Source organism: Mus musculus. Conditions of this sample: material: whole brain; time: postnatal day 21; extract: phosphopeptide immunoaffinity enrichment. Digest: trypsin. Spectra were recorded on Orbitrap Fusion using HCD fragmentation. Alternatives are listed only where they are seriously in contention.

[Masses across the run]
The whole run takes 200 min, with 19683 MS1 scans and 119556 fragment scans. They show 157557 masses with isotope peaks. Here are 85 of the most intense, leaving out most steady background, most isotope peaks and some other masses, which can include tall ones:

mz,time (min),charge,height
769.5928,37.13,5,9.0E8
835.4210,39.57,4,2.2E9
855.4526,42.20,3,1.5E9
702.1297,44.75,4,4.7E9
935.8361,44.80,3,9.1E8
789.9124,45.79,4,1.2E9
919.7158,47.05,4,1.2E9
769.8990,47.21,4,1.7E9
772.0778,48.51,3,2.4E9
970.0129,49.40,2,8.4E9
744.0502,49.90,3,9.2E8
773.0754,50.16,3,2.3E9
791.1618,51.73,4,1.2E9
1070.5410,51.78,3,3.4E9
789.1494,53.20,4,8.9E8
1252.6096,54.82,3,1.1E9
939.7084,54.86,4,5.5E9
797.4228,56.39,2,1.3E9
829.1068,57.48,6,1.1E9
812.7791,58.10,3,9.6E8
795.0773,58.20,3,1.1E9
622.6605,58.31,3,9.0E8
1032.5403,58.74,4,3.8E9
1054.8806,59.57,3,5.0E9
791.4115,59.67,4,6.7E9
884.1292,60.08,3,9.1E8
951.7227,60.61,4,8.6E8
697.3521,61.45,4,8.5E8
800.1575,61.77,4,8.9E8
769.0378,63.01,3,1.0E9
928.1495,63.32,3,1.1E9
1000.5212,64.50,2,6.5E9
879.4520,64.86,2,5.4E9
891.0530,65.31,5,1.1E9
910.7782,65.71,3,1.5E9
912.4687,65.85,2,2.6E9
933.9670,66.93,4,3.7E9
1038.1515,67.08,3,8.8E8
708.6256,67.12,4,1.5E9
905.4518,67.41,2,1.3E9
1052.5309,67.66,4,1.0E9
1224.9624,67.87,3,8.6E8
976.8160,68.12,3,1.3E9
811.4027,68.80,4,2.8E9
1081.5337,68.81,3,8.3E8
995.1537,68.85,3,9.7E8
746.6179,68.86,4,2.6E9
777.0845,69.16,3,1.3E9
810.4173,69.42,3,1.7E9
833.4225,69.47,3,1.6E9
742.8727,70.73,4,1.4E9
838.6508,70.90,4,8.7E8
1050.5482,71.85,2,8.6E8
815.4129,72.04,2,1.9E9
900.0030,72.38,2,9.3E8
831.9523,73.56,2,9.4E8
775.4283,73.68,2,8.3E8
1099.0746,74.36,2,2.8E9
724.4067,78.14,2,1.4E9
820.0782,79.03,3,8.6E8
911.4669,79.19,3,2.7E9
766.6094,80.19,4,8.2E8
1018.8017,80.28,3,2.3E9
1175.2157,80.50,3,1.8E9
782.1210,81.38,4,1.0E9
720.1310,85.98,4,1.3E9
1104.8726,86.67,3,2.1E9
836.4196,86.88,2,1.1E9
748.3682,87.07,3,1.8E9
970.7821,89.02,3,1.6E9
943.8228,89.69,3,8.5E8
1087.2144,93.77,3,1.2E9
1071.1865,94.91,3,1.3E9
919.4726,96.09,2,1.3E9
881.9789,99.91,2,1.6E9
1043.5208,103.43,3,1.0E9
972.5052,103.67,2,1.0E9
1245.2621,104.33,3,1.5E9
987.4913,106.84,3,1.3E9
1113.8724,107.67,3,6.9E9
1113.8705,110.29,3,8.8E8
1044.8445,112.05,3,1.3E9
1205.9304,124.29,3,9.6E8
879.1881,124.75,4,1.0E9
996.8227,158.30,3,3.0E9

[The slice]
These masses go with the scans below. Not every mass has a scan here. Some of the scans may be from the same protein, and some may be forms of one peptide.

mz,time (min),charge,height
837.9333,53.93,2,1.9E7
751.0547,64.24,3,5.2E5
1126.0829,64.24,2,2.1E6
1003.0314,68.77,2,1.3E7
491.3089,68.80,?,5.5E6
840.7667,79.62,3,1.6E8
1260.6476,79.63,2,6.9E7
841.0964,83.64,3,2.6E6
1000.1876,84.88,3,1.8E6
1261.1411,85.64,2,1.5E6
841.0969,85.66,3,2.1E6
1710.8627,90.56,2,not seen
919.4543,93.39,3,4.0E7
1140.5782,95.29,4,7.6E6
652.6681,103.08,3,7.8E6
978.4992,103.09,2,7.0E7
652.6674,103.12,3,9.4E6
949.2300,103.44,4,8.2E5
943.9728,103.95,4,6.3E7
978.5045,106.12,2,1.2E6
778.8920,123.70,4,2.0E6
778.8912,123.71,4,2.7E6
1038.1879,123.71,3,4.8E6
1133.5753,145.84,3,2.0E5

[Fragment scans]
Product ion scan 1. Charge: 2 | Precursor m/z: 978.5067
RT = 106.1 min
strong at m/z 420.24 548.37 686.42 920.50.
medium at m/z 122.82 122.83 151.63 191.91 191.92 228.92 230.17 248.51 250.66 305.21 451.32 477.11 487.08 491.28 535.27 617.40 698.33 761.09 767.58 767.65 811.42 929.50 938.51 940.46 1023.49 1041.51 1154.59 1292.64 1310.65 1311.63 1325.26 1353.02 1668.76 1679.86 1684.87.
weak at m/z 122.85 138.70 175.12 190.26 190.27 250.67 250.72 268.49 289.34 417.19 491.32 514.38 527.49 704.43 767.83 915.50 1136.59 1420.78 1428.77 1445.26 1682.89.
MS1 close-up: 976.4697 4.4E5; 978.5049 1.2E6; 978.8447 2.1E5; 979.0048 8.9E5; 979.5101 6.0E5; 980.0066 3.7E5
Peptide: [TMTpro]-DDYLETLSS[Phospho]PK[TMTpro] (good, 90%)
From: SH3-containing GRB2-like protein 3-interacting protein 1 (Sgip1, Q8VD37)
Fragment ions: tag ion = 305.21 | b1 = 420.24 | y1 = 451.32 | b2 = 535.27 | y2 = 548.37 | y3-98 = 617.40 | b3 = 698.33 | y4-98 = 704.43 | b4 = 811.42 | prec-98^2 = 929.50 | b5 = 940.46 | b6-18 = 1023.49 | b6 = 1041.51 | b7-18 = 1136.59 | b7 = 1154.59 | b9-98 = 1310.65

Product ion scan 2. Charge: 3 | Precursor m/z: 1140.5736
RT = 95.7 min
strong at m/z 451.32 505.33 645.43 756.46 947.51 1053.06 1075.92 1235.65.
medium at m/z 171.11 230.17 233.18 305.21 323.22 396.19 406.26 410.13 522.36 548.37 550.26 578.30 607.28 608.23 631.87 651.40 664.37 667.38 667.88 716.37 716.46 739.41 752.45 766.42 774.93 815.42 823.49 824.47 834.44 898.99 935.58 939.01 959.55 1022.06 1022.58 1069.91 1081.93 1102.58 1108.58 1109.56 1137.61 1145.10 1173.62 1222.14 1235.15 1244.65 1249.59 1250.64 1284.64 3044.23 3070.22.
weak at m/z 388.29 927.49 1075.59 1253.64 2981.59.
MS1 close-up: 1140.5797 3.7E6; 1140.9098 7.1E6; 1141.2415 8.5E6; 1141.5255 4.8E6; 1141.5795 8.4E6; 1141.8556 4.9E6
Peptide: [TMTpro]-TVPAT[Phospho]PPRTGS[Phospho]PLTVATGNDQAATEAK[TMTpro] (fair, 80%)
From: SH3-containing GRB2-like protein 3-interacting protein 1 (Sgip1, Q8VD37), if the peptide is right
Fragment ions: tag ion = 305.21 | b1 = 406.26 | y1 = 451.32 | b2 = 505.33 | y2 = 522.36 | y3 = 651.40 | b11-98^2 = 716.37 | y4 = 752.45 | b5-98 = 756.46 | y5 = 823.49 | y7 = 1022.58 | y8 = 1137.61

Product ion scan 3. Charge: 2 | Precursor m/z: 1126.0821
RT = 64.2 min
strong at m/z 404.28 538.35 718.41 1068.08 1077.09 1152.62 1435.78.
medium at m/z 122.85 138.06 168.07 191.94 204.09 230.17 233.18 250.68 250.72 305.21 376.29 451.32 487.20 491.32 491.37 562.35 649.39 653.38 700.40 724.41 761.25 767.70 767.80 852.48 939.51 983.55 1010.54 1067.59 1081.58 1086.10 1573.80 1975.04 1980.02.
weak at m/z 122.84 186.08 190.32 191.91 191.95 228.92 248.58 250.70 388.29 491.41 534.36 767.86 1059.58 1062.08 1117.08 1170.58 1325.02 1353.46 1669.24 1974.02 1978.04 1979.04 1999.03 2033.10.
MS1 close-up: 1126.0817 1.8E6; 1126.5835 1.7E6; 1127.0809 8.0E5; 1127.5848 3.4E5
Peptide: [TMTpro]-VSASS[Phospho]PSVAAASQADSK[TMTpro] (firm, 99%)
From: Glucocorticoid receptor (Nr3c1, P06537)
Fragment ions: tag ion = 305.21 | a1 = 376.29 | b1 = 404.28 | y1 = 451.32 | b2 = 491.32 | a3 = 534.36 | y2 = 538.35 | b3 = 562.35 | b4 = 649.39 | y3 = 653.38 | b5-98 = 718.41 | y4 = 724.41 | y5 = 852.48 | y6 = 939.51 | y7 = 1010.54 | prec-98^2 = 1077.09 | y8 = 1081.58 | prec-18^2 = 1117.08 | y9 = 1152.62 | b9 = 1170.58 | y12 = 1435.78

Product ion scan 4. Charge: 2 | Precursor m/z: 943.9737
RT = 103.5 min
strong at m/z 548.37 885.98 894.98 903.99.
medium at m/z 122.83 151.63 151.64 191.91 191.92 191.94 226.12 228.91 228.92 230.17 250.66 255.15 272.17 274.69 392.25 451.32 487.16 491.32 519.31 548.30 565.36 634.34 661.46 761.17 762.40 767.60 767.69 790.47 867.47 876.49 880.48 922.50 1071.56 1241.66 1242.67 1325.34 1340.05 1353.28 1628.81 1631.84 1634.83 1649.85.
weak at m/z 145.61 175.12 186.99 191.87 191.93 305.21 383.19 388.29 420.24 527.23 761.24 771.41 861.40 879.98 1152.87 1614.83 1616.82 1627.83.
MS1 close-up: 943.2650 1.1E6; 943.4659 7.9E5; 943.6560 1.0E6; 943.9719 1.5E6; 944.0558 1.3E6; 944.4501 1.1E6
Peptide: [TMTpro]-SSS[Phospho]GLGFPVGEVNPR (fair, 65%); else [TMTpro]-SS[Phospho]SGLGFPVGEVNPR (speculative, 25%)
Too few site-determining ions to place the modification firmly.
From: Dendrin (Ddn, Q80TS7)
Fragment ions for the leading candidate: y1 = 175.12 | y2-17 = 255.15 | y2 = 272.17 | tag ion = 305.21 | int PVGE = 383.19 | b1 = 392.25 | b3-98 = 548.30 | y8 = 867.47 | prec-98^2 = 894.98 | b7-98 = 922.50 | y10 = 1071.56 | y12 = 1241.66 | y12 iso1 = 1242.67 | b14-98 = 1614.83

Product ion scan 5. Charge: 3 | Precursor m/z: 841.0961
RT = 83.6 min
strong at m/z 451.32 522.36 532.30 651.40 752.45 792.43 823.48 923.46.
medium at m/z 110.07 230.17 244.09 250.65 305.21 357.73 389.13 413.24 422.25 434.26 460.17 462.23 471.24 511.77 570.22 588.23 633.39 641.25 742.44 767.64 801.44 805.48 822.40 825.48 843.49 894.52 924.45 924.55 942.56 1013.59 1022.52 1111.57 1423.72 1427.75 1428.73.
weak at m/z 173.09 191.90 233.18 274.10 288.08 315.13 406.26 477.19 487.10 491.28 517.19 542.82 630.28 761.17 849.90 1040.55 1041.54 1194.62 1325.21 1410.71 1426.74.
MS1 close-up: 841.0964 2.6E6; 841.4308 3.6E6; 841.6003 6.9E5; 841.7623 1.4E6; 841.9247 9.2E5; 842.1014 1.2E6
Peptide: [TMTpro]-TGS[Phospho]PLTVATGN[Deamidated]DQAATEAK[TMTpro] (fair, 70%); else [TMTpro]-TGS[Phospho]PLTVATGNDQAATEAK[TMTpro] via the M+1 peak (speculative, 10%); else [TMTpro]-TGS[Phospho]PLTVATGNDQ[Deamidated]AATEAK[TMTpro] (speculative, 10%)
The 1 Da shift has two readings: isotope or deamidation.
From: SH3-containing GRB2-like protein 3-interacting protein 1 (Sgip1, Q8VD37)
Fragment ions for the leading candidate: int AT = 173.09 | int DQ = 244.09 | int TGN[Deamidated] = 274.10 | int GN[Deamidated]D = 288.08 | tag ion = 305.21 | int DQA = 315.13 | int TGN[Deamidated]D = 389.13 | b1 = 406.26 | y1 = 451.32 | y2 = 522.36 | b3-98 = 532.30 | b3 = 630.28 | y3-18 = 633.39 | y3 = 651.40 | b5-98 = 742.44 | y4 = 752.45 | y5-18 = 805.48 | y5 = 823.48 | b6-98 = 843.49 | y6 = 894.52 | b6-18 = 923.46 | b7-98 = 942.56 | b8-98 = 1013.59 | b7-18 = 1022.52 | b7 = 1040.55 | b8 = 1111.57 | b9-18 = 1194.62 | y11 = 1410.71

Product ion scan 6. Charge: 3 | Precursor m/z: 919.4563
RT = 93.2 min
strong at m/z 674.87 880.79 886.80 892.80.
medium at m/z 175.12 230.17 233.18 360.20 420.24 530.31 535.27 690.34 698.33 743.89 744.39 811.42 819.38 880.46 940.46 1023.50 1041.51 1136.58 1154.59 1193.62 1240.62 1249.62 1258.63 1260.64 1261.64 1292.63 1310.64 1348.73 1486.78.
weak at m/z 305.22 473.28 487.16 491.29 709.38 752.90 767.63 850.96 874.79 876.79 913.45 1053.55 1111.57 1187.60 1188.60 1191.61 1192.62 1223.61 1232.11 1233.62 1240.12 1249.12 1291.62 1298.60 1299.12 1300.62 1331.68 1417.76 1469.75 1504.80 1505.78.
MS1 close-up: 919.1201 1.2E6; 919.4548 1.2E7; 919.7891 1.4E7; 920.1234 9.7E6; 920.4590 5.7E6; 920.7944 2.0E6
Compared with scan 1, the neutral mass is about 800.35 Da heavier. Shared peaks include scan 1's b1, b2, b3, b4, b5, b6 and b7. Shifted by that mass: that scan's y2 to 1348.73 (y9 here).
Peptide: [TMTpro]-DDYLETLSS[Phospho]PK[TMTpro]EC[Carbamidomethyl]GLGQR (firm, 98%)
From: SH3-containing GRB2-like protein 3-interacting protein 1 (Sgip1, Q8VD37)
Fragment ions: y1 = 175.12 | tag ion = 305.22 | y3 = 360.20 | b1 = 420.24 | y4 = 473.28 | y5 = 530.31 | b2 = 535.27 | y9^2 = 674.87 | y6 = 690.34 | b3 = 698.33 | y10-98^2 = 709.38 | y11-98^2 = 752.90 | b4 = 811.42 | y7 = 819.38 | prec-98^3 = 886.80 | prec-18^3 = 913.45 | b5 = 940.46 | b6-18 = 1023.50 | b6 = 1041.51 | b7-18 = 1136.58 | b7 = 1154.59 | b8-18 = 1223.61 | b17^2 = 1291.62 | b9-98 = 1310.64 | y9 = 1348.73 | y10-98 = 1417.76 | y11-98 = 1504.80

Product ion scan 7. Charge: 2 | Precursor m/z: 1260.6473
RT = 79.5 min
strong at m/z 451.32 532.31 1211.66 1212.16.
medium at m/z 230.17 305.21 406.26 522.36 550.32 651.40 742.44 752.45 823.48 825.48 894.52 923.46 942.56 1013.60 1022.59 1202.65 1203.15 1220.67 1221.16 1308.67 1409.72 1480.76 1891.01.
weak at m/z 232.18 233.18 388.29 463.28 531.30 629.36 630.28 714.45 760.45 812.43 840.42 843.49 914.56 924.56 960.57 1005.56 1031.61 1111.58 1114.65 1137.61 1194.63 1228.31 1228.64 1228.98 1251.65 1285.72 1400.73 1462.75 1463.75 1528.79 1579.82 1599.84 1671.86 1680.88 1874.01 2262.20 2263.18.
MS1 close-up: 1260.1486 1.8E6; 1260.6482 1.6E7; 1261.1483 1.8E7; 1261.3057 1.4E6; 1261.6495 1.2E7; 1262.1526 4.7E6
Peptide: [TMTpro]-TGS[Phospho]PLTVATGNDQAATEAK[TMTpro] (firm, 99%)
From: SH3-containing GRB2-like protein 3-interacting protein 1 (Sgip1, Q8VD37)
Fragment ions: tag ion = 305.21 | b1 = 406.26 | y1 = 451.32 | b2 = 463.28 | y2 = 522.36 | b3-98 = 532.31 | b4-98 = 629.36 | b3 = 630.28 | y3 = 651.40 | b5-98 = 742.44 | y4 = 752.45 | a5 = 812.43 | y5 = 823.48 | b5 = 840.42 | b6-98 = 843.49 | y6 = 894.52 | b6-18 = 923.46 | b7-98 = 942.56 | y7-17 = 1005.56 | b8-98 = 1013.60 | y7 = 1022.59 | b8 = 1111.58 | b9-98 = 1114.65 | y8 = 1137.61 | prec-98^2 = 1211.66 | prec-98^2 iso1 = 1212.16 | y9 = 1251.65 | y10 = 1308.67 | b12-98 = 1400.73 | y11 = 1409.72 | y12-18 = 1462.75 | y12-18 iso1 = 1463.75 | y12 = 1480.76 | b13-98 = 1528.79 | y13 = 1579.82 | b14-98 = 1599.84 | y14 = 1680.88 | y16 = 1891.01

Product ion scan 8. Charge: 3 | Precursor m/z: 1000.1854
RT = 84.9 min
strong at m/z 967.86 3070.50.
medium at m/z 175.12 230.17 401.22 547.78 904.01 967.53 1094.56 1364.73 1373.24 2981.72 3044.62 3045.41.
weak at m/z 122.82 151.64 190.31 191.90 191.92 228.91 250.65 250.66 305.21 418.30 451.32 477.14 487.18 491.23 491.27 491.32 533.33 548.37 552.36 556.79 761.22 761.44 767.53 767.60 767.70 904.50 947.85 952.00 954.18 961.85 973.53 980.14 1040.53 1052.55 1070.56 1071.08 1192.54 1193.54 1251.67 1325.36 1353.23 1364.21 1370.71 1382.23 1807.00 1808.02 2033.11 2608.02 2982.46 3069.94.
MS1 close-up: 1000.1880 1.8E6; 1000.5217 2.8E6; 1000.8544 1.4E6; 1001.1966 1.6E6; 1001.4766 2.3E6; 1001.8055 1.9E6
Peptide: [TMTpro]-IDLDK[TMTpro]ELQQDPEERLS[Phospho]PER (good, 90%)
From: Serine/threonine-protein phosphatase 4 regulatory subunit 1 (Ppp4r1, Q8K2V1)
Fragment ions: y1 = 175.12 | tag ion = 305.21 | y3 = 401.22 | b1 = 418.30 | b2 = 533.33 | y9-98^2 = 547.78 | b4 = 761.44 | b10^2 = 904.01 | prec-98^3 = 967.53 | prec-98^3 iso1 = 967.86 | y9-98 = 1094.56 | y9 = 1192.54 | b10 = 1807.00 | b12 = 2033.11

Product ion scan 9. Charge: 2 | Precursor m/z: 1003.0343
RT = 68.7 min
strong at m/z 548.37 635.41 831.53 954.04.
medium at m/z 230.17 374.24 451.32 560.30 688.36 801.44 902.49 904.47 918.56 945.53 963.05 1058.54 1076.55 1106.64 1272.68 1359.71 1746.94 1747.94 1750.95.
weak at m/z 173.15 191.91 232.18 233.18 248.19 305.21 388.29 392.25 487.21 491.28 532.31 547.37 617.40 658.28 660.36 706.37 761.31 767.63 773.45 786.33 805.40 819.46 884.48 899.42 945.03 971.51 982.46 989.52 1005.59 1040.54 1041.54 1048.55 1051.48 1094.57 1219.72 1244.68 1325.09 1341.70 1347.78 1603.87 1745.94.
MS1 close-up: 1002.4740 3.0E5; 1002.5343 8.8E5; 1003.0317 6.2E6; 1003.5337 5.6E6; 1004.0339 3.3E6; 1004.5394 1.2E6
Peptide: [TMTpro]-S[Phospho]GEQITSSPVSPK[TMTpro] (firm, 99%)
From: Inositol hexakisphosphate and diphosphoinositol-pentakisphosphate kinase (Ppip5k2, E9Q9J4)
Fragment ions: tag ion = 305.21 | y1 = 451.32 | y2 = 548.37 | b3-98 = 560.30 | y3-18 = 617.40 | y3 = 635.41 | b3 = 658.28 | b4-98 = 688.36 | b4 = 786.33 | b5-98 = 801.44 | y5 = 831.53 | b5 = 899.42 | b6-98 = 902.49 | y6 = 918.56 | prec-98^2 = 954.04 | b6-18 = 982.46 | b7-98 = 989.52 | y7 = 1005.59 | b8-98 = 1076.55 | y8 = 1106.64 | y9 = 1219.72 | b10-98 = 1272.68 | y10 = 1347.78 | b11-98 = 1359.71

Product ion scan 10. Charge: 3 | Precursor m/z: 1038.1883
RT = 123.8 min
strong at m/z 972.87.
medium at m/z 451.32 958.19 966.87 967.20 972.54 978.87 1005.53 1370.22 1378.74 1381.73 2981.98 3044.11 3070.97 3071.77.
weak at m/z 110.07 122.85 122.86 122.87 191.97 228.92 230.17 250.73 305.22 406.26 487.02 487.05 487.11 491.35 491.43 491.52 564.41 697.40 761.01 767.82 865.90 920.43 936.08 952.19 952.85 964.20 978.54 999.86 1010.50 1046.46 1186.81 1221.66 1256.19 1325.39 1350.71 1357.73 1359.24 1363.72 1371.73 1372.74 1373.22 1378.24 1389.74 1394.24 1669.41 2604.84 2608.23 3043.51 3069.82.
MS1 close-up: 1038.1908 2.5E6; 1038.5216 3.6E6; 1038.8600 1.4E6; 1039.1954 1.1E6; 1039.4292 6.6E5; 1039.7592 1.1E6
Peptide: [TMTpro]-TS[Phospho]S[Phospho]EEEDNRREEPSLLLVLK[TMTpro] (good, 90%)
From: Inositol hexakisphosphate and diphosphoinositol-pentakisphosphate kinase (Ppip5k2, E9Q9J4)
Fragment ions: tag ion = 305.22 | b1 = 406.26 | y1 = 451.32 | y2 = 564.41 | y13^2 = 936.08 | prec-98^3 = 1005.53 | y8 = 1186.81 | y18-98^2 = 1221.66

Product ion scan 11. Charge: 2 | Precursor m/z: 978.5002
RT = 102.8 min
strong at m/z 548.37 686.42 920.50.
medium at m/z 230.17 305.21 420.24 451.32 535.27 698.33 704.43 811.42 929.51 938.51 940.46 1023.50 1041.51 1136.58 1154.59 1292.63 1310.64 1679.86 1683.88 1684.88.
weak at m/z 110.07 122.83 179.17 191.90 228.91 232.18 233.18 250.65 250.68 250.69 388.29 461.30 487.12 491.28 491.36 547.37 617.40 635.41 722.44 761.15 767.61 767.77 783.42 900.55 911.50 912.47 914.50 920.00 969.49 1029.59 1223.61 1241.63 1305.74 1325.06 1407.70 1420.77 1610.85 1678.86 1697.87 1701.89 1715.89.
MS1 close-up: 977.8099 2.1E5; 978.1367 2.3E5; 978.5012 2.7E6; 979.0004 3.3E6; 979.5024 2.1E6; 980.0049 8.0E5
Same precursor as scan 1, but 3 min earlier. The peaks in common include scan 1's b2, b3, b4, b5, b6, b7, y1 and y2.
Peptide: [TMTpro]-DDYLETLSS[Phospho]PK[TMTpro] (good, 90%); else [TMTpro]-DDYLETLS[Phospho]SPK[TMTpro] (speculative, 10%)
Too few site-determining ions to place the modification firmly.
From: SH3-containing GRB2-like protein 3-interacting protein 1 (Sgip1, Q8VD37)
Fragment ions for the leading candidate: tag ion = 305.21 | b1 = 420.24 | y1 = 451.32 | b2 = 535.27 | y2 = 548.37 | y3-98 = 617.40 | b3 = 698.33 | y4-98 = 704.43 | a4 = 783.42 | b4 = 811.42 | a5 = 912.47 | prec-98^2 = 929.51 | b5 = 940.46 | prec-18^2 = 969.49 | b6-18 = 1023.50 | b6 = 1041.51 | b7-18 = 1136.58 | b7 = 1154.59 | b8-18 = 1223.61 | b8 = 1241.63 | b9-98 = 1310.64 | b10-98 = 1407.70

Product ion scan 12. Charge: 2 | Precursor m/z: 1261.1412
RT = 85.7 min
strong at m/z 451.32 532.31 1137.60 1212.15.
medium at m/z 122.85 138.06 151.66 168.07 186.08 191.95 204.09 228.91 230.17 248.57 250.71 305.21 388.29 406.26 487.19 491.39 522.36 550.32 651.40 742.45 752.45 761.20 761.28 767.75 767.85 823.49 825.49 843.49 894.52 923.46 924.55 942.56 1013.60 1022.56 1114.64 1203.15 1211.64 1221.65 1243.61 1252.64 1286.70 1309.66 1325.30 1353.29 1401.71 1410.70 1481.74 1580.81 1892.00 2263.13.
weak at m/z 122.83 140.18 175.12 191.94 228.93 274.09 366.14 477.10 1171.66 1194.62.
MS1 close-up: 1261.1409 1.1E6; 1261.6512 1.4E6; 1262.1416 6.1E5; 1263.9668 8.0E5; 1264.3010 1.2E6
Against scan 7, the neutral mass is about 0.99 Da heavier. Recurring here: that scan's b1, y1, y2, y3, y4, y5, y6 and y8. Moved by the same mass: that scan's y9 to 1252.64, y10 to 1309.66, y11 to 1410.70, y12 to 1481.74, y13 to 1580.81.
Peptide: [TMTpro]-TGSPLT[Phospho]VATGN[Deamidated]DQAATEAK[TMTpro] (good, 90%)
From: SH3-containing GRB2-like protein 3-interacting protein 1 (Sgip1, Q8VD37)
Fragment ions: tag ion = 305.21 | b1 = 406.26 | y1 = 451.32 | y2 = 522.36 | b3-18 = 532.31 | b3 = 550.32 | y3 = 651.40 | b5-18 = 742.45 | y4 = 752.45 | y5 = 823.49 | b6-98 = 843.49 | y6 = 894.52 | b6-18 = 923.46 | b7-98 = 942.56 | b8-98 = 1013.60 | b9-98 = 1114.64 | y8 = 1137.60 | b10-98 = 1171.66 | prec-98^2 = 1212.15 | y9 = 1252.64 | b11-98 = 1286.70 | y10 = 1309.66 | b12-98 = 1401.71 | y11 = 1410.70 | y12 = 1481.74 | y13 = 1580.81

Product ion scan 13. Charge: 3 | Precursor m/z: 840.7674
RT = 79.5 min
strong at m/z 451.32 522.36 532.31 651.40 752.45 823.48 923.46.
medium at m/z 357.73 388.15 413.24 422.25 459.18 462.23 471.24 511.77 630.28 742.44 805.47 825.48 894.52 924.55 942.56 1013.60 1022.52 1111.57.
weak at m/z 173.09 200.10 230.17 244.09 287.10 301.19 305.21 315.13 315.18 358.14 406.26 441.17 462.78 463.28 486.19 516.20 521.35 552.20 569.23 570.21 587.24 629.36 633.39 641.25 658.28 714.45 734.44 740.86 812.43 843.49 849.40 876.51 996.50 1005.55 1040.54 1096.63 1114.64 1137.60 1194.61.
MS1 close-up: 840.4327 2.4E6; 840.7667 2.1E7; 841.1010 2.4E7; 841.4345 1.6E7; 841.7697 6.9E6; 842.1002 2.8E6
The same neutral mass as scan 7, at another charge and at about the same time. The peaks in common include scan 7's b8, y1, y2, y3, y4, y5, y6 and y8.
Peptide: [TMTpro]-TGS[Phospho]PLTVATGNDQAATEAK[TMTpro] (firm, 99%)
From: SH3-containing GRB2-like protein 3-interacting protein 1 (Sgip1, Q8VD37)
Fragment ions: int AT = 173.09 | int QA = 200.10 | int DQ = 244.09 | int GND = 287.10 | tag ion = 305.21 | int DQA = 315.13 | int NDQ = 358.14 | int TGND = 388.15 | b1 = 406.26 | y1 = 451.32 | b2 = 463.28 | y2 = 522.36 | b3-98 = 532.31 | b4-98 = 629.36 | b3 = 630.28 | y3-18 = 633.39 | y3 = 651.40 | y4-18 = 734.44 | b5-98 = 742.44 | y4 = 752.45 | y5-18 = 805.47 | y5 = 823.48 | b6-98 = 843.49 | y6-18 = 876.51 | y6 = 894.52 | b6-18 = 923.46 | b7-98 = 942.56 | y7-17 = 1005.55 | b8-98 = 1013.60 | b7-18 = 1022.52 | b7 = 1040.54 | b8 = 1111.57 | b9-98 = 1114.64 | y8 = 1137.60 | b9-18 = 1194.61

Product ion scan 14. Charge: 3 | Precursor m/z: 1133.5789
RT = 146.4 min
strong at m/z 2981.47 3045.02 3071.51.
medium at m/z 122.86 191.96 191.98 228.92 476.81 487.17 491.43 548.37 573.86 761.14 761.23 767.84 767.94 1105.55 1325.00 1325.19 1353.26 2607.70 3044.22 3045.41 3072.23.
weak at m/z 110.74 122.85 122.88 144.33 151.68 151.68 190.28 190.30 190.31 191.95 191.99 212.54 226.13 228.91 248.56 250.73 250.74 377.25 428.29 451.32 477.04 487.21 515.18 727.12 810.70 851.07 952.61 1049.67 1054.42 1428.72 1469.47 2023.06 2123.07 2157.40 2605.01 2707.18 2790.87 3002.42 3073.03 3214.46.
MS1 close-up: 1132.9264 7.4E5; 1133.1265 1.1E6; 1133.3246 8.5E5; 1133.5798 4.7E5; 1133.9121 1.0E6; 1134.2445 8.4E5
Peptide: [TMTpro]-ESEVC[Carbamidomethyl]PVPTNS[Phospho]PS[Phospho]PPPLPPPPPLPK[TMTpro] (fair, 65%); else [TMTpro]-ESEVC[Carbamidomethyl]PVPT[Phospho]NS[Phospho]PSPPPLPPPPPLPK[TMTpro] (speculative, 15%); else [TMTpro]-ESEVC[Carbamidomethyl]PVPT[Phospho]NSPS[Phospho]PPPLPPPPPLPK[TMTpro] (speculative, 10%)
Too few site-determining ions to place the modification firmly.
From: Zinc finger and BTB domain containing 21 (Zbtb21, E9Q444)
Fragment ions for the leading candidate: y5^2 = 428.29 | y1 = 451.32 | y6^2 = 476.81 | y2 = 548.37 | y8^2 = 573.86 | y6 = 952.61 | y7 = 1049.67 | b7 = 1105.55

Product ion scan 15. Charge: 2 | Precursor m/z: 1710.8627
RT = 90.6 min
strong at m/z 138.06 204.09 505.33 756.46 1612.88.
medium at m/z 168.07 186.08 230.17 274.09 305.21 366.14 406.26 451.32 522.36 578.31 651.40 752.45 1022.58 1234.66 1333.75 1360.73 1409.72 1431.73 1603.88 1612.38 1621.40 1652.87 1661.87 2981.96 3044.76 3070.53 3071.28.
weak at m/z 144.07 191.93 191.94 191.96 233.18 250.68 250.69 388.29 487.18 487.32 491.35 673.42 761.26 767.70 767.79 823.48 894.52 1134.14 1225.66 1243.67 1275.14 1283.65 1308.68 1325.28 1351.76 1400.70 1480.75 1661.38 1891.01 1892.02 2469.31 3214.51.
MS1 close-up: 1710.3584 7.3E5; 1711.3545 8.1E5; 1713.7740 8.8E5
Peptide: [TMTpro]-TVPAT[Phospho]PPRTGS[Phospho]PLTVATGNDQAATEAK[TMTpro] via the M+1 peak (fair, 80%); else [TMTpro]-TVPAT[Phospho]PPRT[Phospho]GSPLTVATGNDQAATEAK[TMTpro] via the M+1 peak (speculative, 10%)
Too few site-determining ions to place the modification firmly.
From: SH3-containing GRB2-like protein 3-interacting protein 1 (Sgip1, Q8VD37)
Fragment ions for the leading candidate: tag ion = 305.21 | b1 = 406.26 | y1 = 451.32 | b2-18 = 487.32 | b2 = 505.33 | y2 = 522.36 | y3 = 651.40 | b4 = 673.42 | y4 = 752.45 | b5-98 = 756.46 | y5 = 823.48 | y6 = 894.52 | y7 = 1022.58 | y22-98^2 = 1234.66 | y22-17^2 = 1275.14 | y22^2 = 1283.65 | y10 = 1308.68 | b25-98^2 = 1400.70 | y11 = 1409.72 | b11-98 = 1431.73 | y12 = 1480.75 | prec-98^2 = 1661.38 | prec-98^2 iso1 = 1661.87 | y16 = 1891.01 | y16 iso1 = 1892.02

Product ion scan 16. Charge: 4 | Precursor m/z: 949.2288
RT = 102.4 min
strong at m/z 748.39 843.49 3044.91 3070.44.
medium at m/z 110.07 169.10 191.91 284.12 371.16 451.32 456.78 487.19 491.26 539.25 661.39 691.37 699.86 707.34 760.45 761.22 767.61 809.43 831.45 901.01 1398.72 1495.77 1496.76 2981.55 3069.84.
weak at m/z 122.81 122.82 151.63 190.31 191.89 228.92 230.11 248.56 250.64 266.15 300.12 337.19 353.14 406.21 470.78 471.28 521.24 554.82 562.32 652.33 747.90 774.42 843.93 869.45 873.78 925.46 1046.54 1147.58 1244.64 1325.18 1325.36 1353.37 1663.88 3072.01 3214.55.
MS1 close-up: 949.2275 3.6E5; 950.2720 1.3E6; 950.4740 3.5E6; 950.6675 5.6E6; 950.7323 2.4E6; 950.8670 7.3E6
Peptide: [TMTpro]-EQVVT[Phospho]PPAASDIPADSPAPAPPGPTGSAGPPGPPGPR (good, 90%)
From: SH3-containing GRB2-like protein 3-interacting protein 1 (Sgip1, Q8VD37)
Fragment ions: int AAS = 230.11 | int PPA = 266.15 | int PAD = 284.12 | int DSP = 300.12 | int PPAA = 337.19 | int PADS = 371.16 | int PGPPG = 406.21 | int PPAASD = 539.25 | b2 = 562.32 | b3 = 661.39 | y16^2 = 699.86 | y17^2 = 748.39 | b4 = 760.45 | y8 = 774.42 | y9 = 831.45 | b5-98 = 843.49 | y12 = 1046.54 | y13 = 1147.58 | y14 = 1244.64 | y16 = 1398.72 | y17 = 1495.77 | y17 iso1 = 1496.76 | y19 = 1663.88 | b31 = 3214.55

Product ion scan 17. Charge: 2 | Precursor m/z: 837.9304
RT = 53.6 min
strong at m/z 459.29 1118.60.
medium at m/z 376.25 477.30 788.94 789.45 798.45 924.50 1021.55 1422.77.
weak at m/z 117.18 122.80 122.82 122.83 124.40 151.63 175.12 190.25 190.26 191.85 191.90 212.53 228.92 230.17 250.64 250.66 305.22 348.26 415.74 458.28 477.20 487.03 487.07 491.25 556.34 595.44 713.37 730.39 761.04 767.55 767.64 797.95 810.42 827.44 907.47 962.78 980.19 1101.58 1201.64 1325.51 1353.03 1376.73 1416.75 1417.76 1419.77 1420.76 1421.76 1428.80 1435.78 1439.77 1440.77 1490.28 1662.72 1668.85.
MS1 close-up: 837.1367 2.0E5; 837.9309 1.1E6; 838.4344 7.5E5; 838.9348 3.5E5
Peptide: [TMTpro]-AT[Phospho]PPPPPPPTYR (firm, 99%)
From: SH3-containing GRB2-like protein 3-interacting protein 1 (Sgip1, Q8VD37)
Fragment ions: y1 = 175.12 | tag ion = 305.22 | a1 = 348.26 | b1 = 376.25 | b2-98 = 459.29 | b3-98 = 556.34 | y6-17 = 713.37 | y6 = 730.39 | prec-98^2 = 788.94 | prec-98^2 iso1 = 789.45 | y7-17 = 810.42 | y7 = 827.44 | y8-17 = 907.47 | y8 = 924.50 | y9 = 1021.55 | y10-17 = 1101.58 | y10 = 1118.60 | y11-98 = 1201.64

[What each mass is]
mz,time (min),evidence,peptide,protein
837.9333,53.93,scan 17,[TMTpro]-AT[Phospho]PPPPPPPTYR,Sgip1
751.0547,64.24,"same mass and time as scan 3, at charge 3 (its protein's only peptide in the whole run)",[TMTpro]-VSASS[Phospho]PSVAAASQADSK[TMTpro],Nr3c1 (rests on one peptide)
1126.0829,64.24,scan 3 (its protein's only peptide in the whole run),[TMTpro]-VSASS[Phospho]PSVAAASQADSK[TMTpro],Nr3c1 (rests on one peptide)
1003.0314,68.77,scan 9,[TMTpro]-S[Phospho]GEQITSSPVSPK[TMTpro],Ppip5k2
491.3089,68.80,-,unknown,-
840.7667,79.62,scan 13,[TMTpro]-TGS[Phospho]PLTVATGNDQAATEAK[TMTpro],Sgip1
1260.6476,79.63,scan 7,[TMTpro]-TGS[Phospho]PLTVATGNDQAATEAK[TMTpro],Sgip1
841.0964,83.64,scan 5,[TMTpro]-TGS[Phospho]PLTVATGN[Deamidated]DQAATEAK[TMTpro] (uncertain),Sgip1
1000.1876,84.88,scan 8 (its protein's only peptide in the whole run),[TMTpro]-IDLDK[TMTpro]ELQQDPEERLS[Phospho]PER,Ppp4r1 (rests on one peptide)
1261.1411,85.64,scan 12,[TMTpro]-TGSPLT[Phospho]VATGN[Deamidated]DQAATEAK[TMTpro],Sgip1
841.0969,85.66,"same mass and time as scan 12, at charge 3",[TMTpro]-TGSPLT[Phospho]VATGN[Deamidated]DQAATEAK[TMTpro],Sgip1
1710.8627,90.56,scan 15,[TMTpro]-TVPAT[Phospho]PPRTGS[Phospho]PLTVATGNDQAATEAK[TMTpro] via the M+1 peak (site uncertain),Sgip1
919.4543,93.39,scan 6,[TMTpro]-DDYLETLSS[Phospho]PK[TMTpro]EC[Carbamidomethyl]GLGQR,Sgip1
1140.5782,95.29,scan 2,[TMTpro]-TVPAT[Phospho]PPRTGS[Phospho]PLTVATGNDQAATEAK[TMTpro] (uncertain),"Sgip1, if the peptide is right"
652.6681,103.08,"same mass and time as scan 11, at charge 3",[TMTpro]-DDYLETLSS[Phospho]PK[TMTpro] (site uncertain),Sgip1
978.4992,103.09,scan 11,[TMTpro]-DDYLETLSS[Phospho]PK[TMTpro] (site uncertain),Sgip1
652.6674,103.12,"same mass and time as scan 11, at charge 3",[TMTpro]-DDYLETLSS[Phospho]PK[TMTpro] (site uncertain),Sgip1
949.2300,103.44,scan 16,[TMTpro]-EQVVT[Phospho]PPAASDIPADSPAPAPPGPTGSAGPPGPPGPR,Sgip1
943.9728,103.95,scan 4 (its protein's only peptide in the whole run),[TMTpro]-SSS[Phospho]GLGFPVGEVNPR (site uncertain),Ddn (rests on one peptide)
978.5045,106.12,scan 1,[TMTpro]-DDYLETLSS[Phospho]PK[TMTpro],Sgip1
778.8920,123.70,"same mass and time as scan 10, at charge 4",[TMTpro]-TS[Phospho]S[Phospho]EEEDNRREEPSLLLVLK[TMTpro],Ppip5k2
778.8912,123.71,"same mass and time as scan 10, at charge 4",[TMTpro]-TS[Phospho]S[Phospho]EEEDNRREEPSLLLVLK[TMTpro],Ppip5k2
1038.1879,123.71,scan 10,[TMTpro]-TS[Phospho]S[Phospho]EEEDNRREEPSLLLVLK[TMTpro],Ppip5k2
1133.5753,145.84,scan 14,[TMTpro]-ESEVC[Carbamidomethyl]PVPTNS[Phospho]PS[Phospho]PPPLPPPPPLPK[TMTpro] (site uncertain),Zbtb21

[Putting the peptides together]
- Scans 1, 5, 6, 7, 11, 12, 13, 15, 16 and 17: 6 peptides of SH3-containing GRB2-like protein 3-interacting protein 1 (Sgip1, Q8VD37). These scans cover residues 255-281, 331-367 and 390-419 of its 806 residues. Scan 2 may belong here too.
- Scans 9 and 10: 2 peptides of Inositol hexakisphosphate and diphosphoinositol-pentakisphosphate kinase (Ppip5k2, E9Q9J4). These scans cover residues 491-510 and 1005-1017 of its 1242 residues.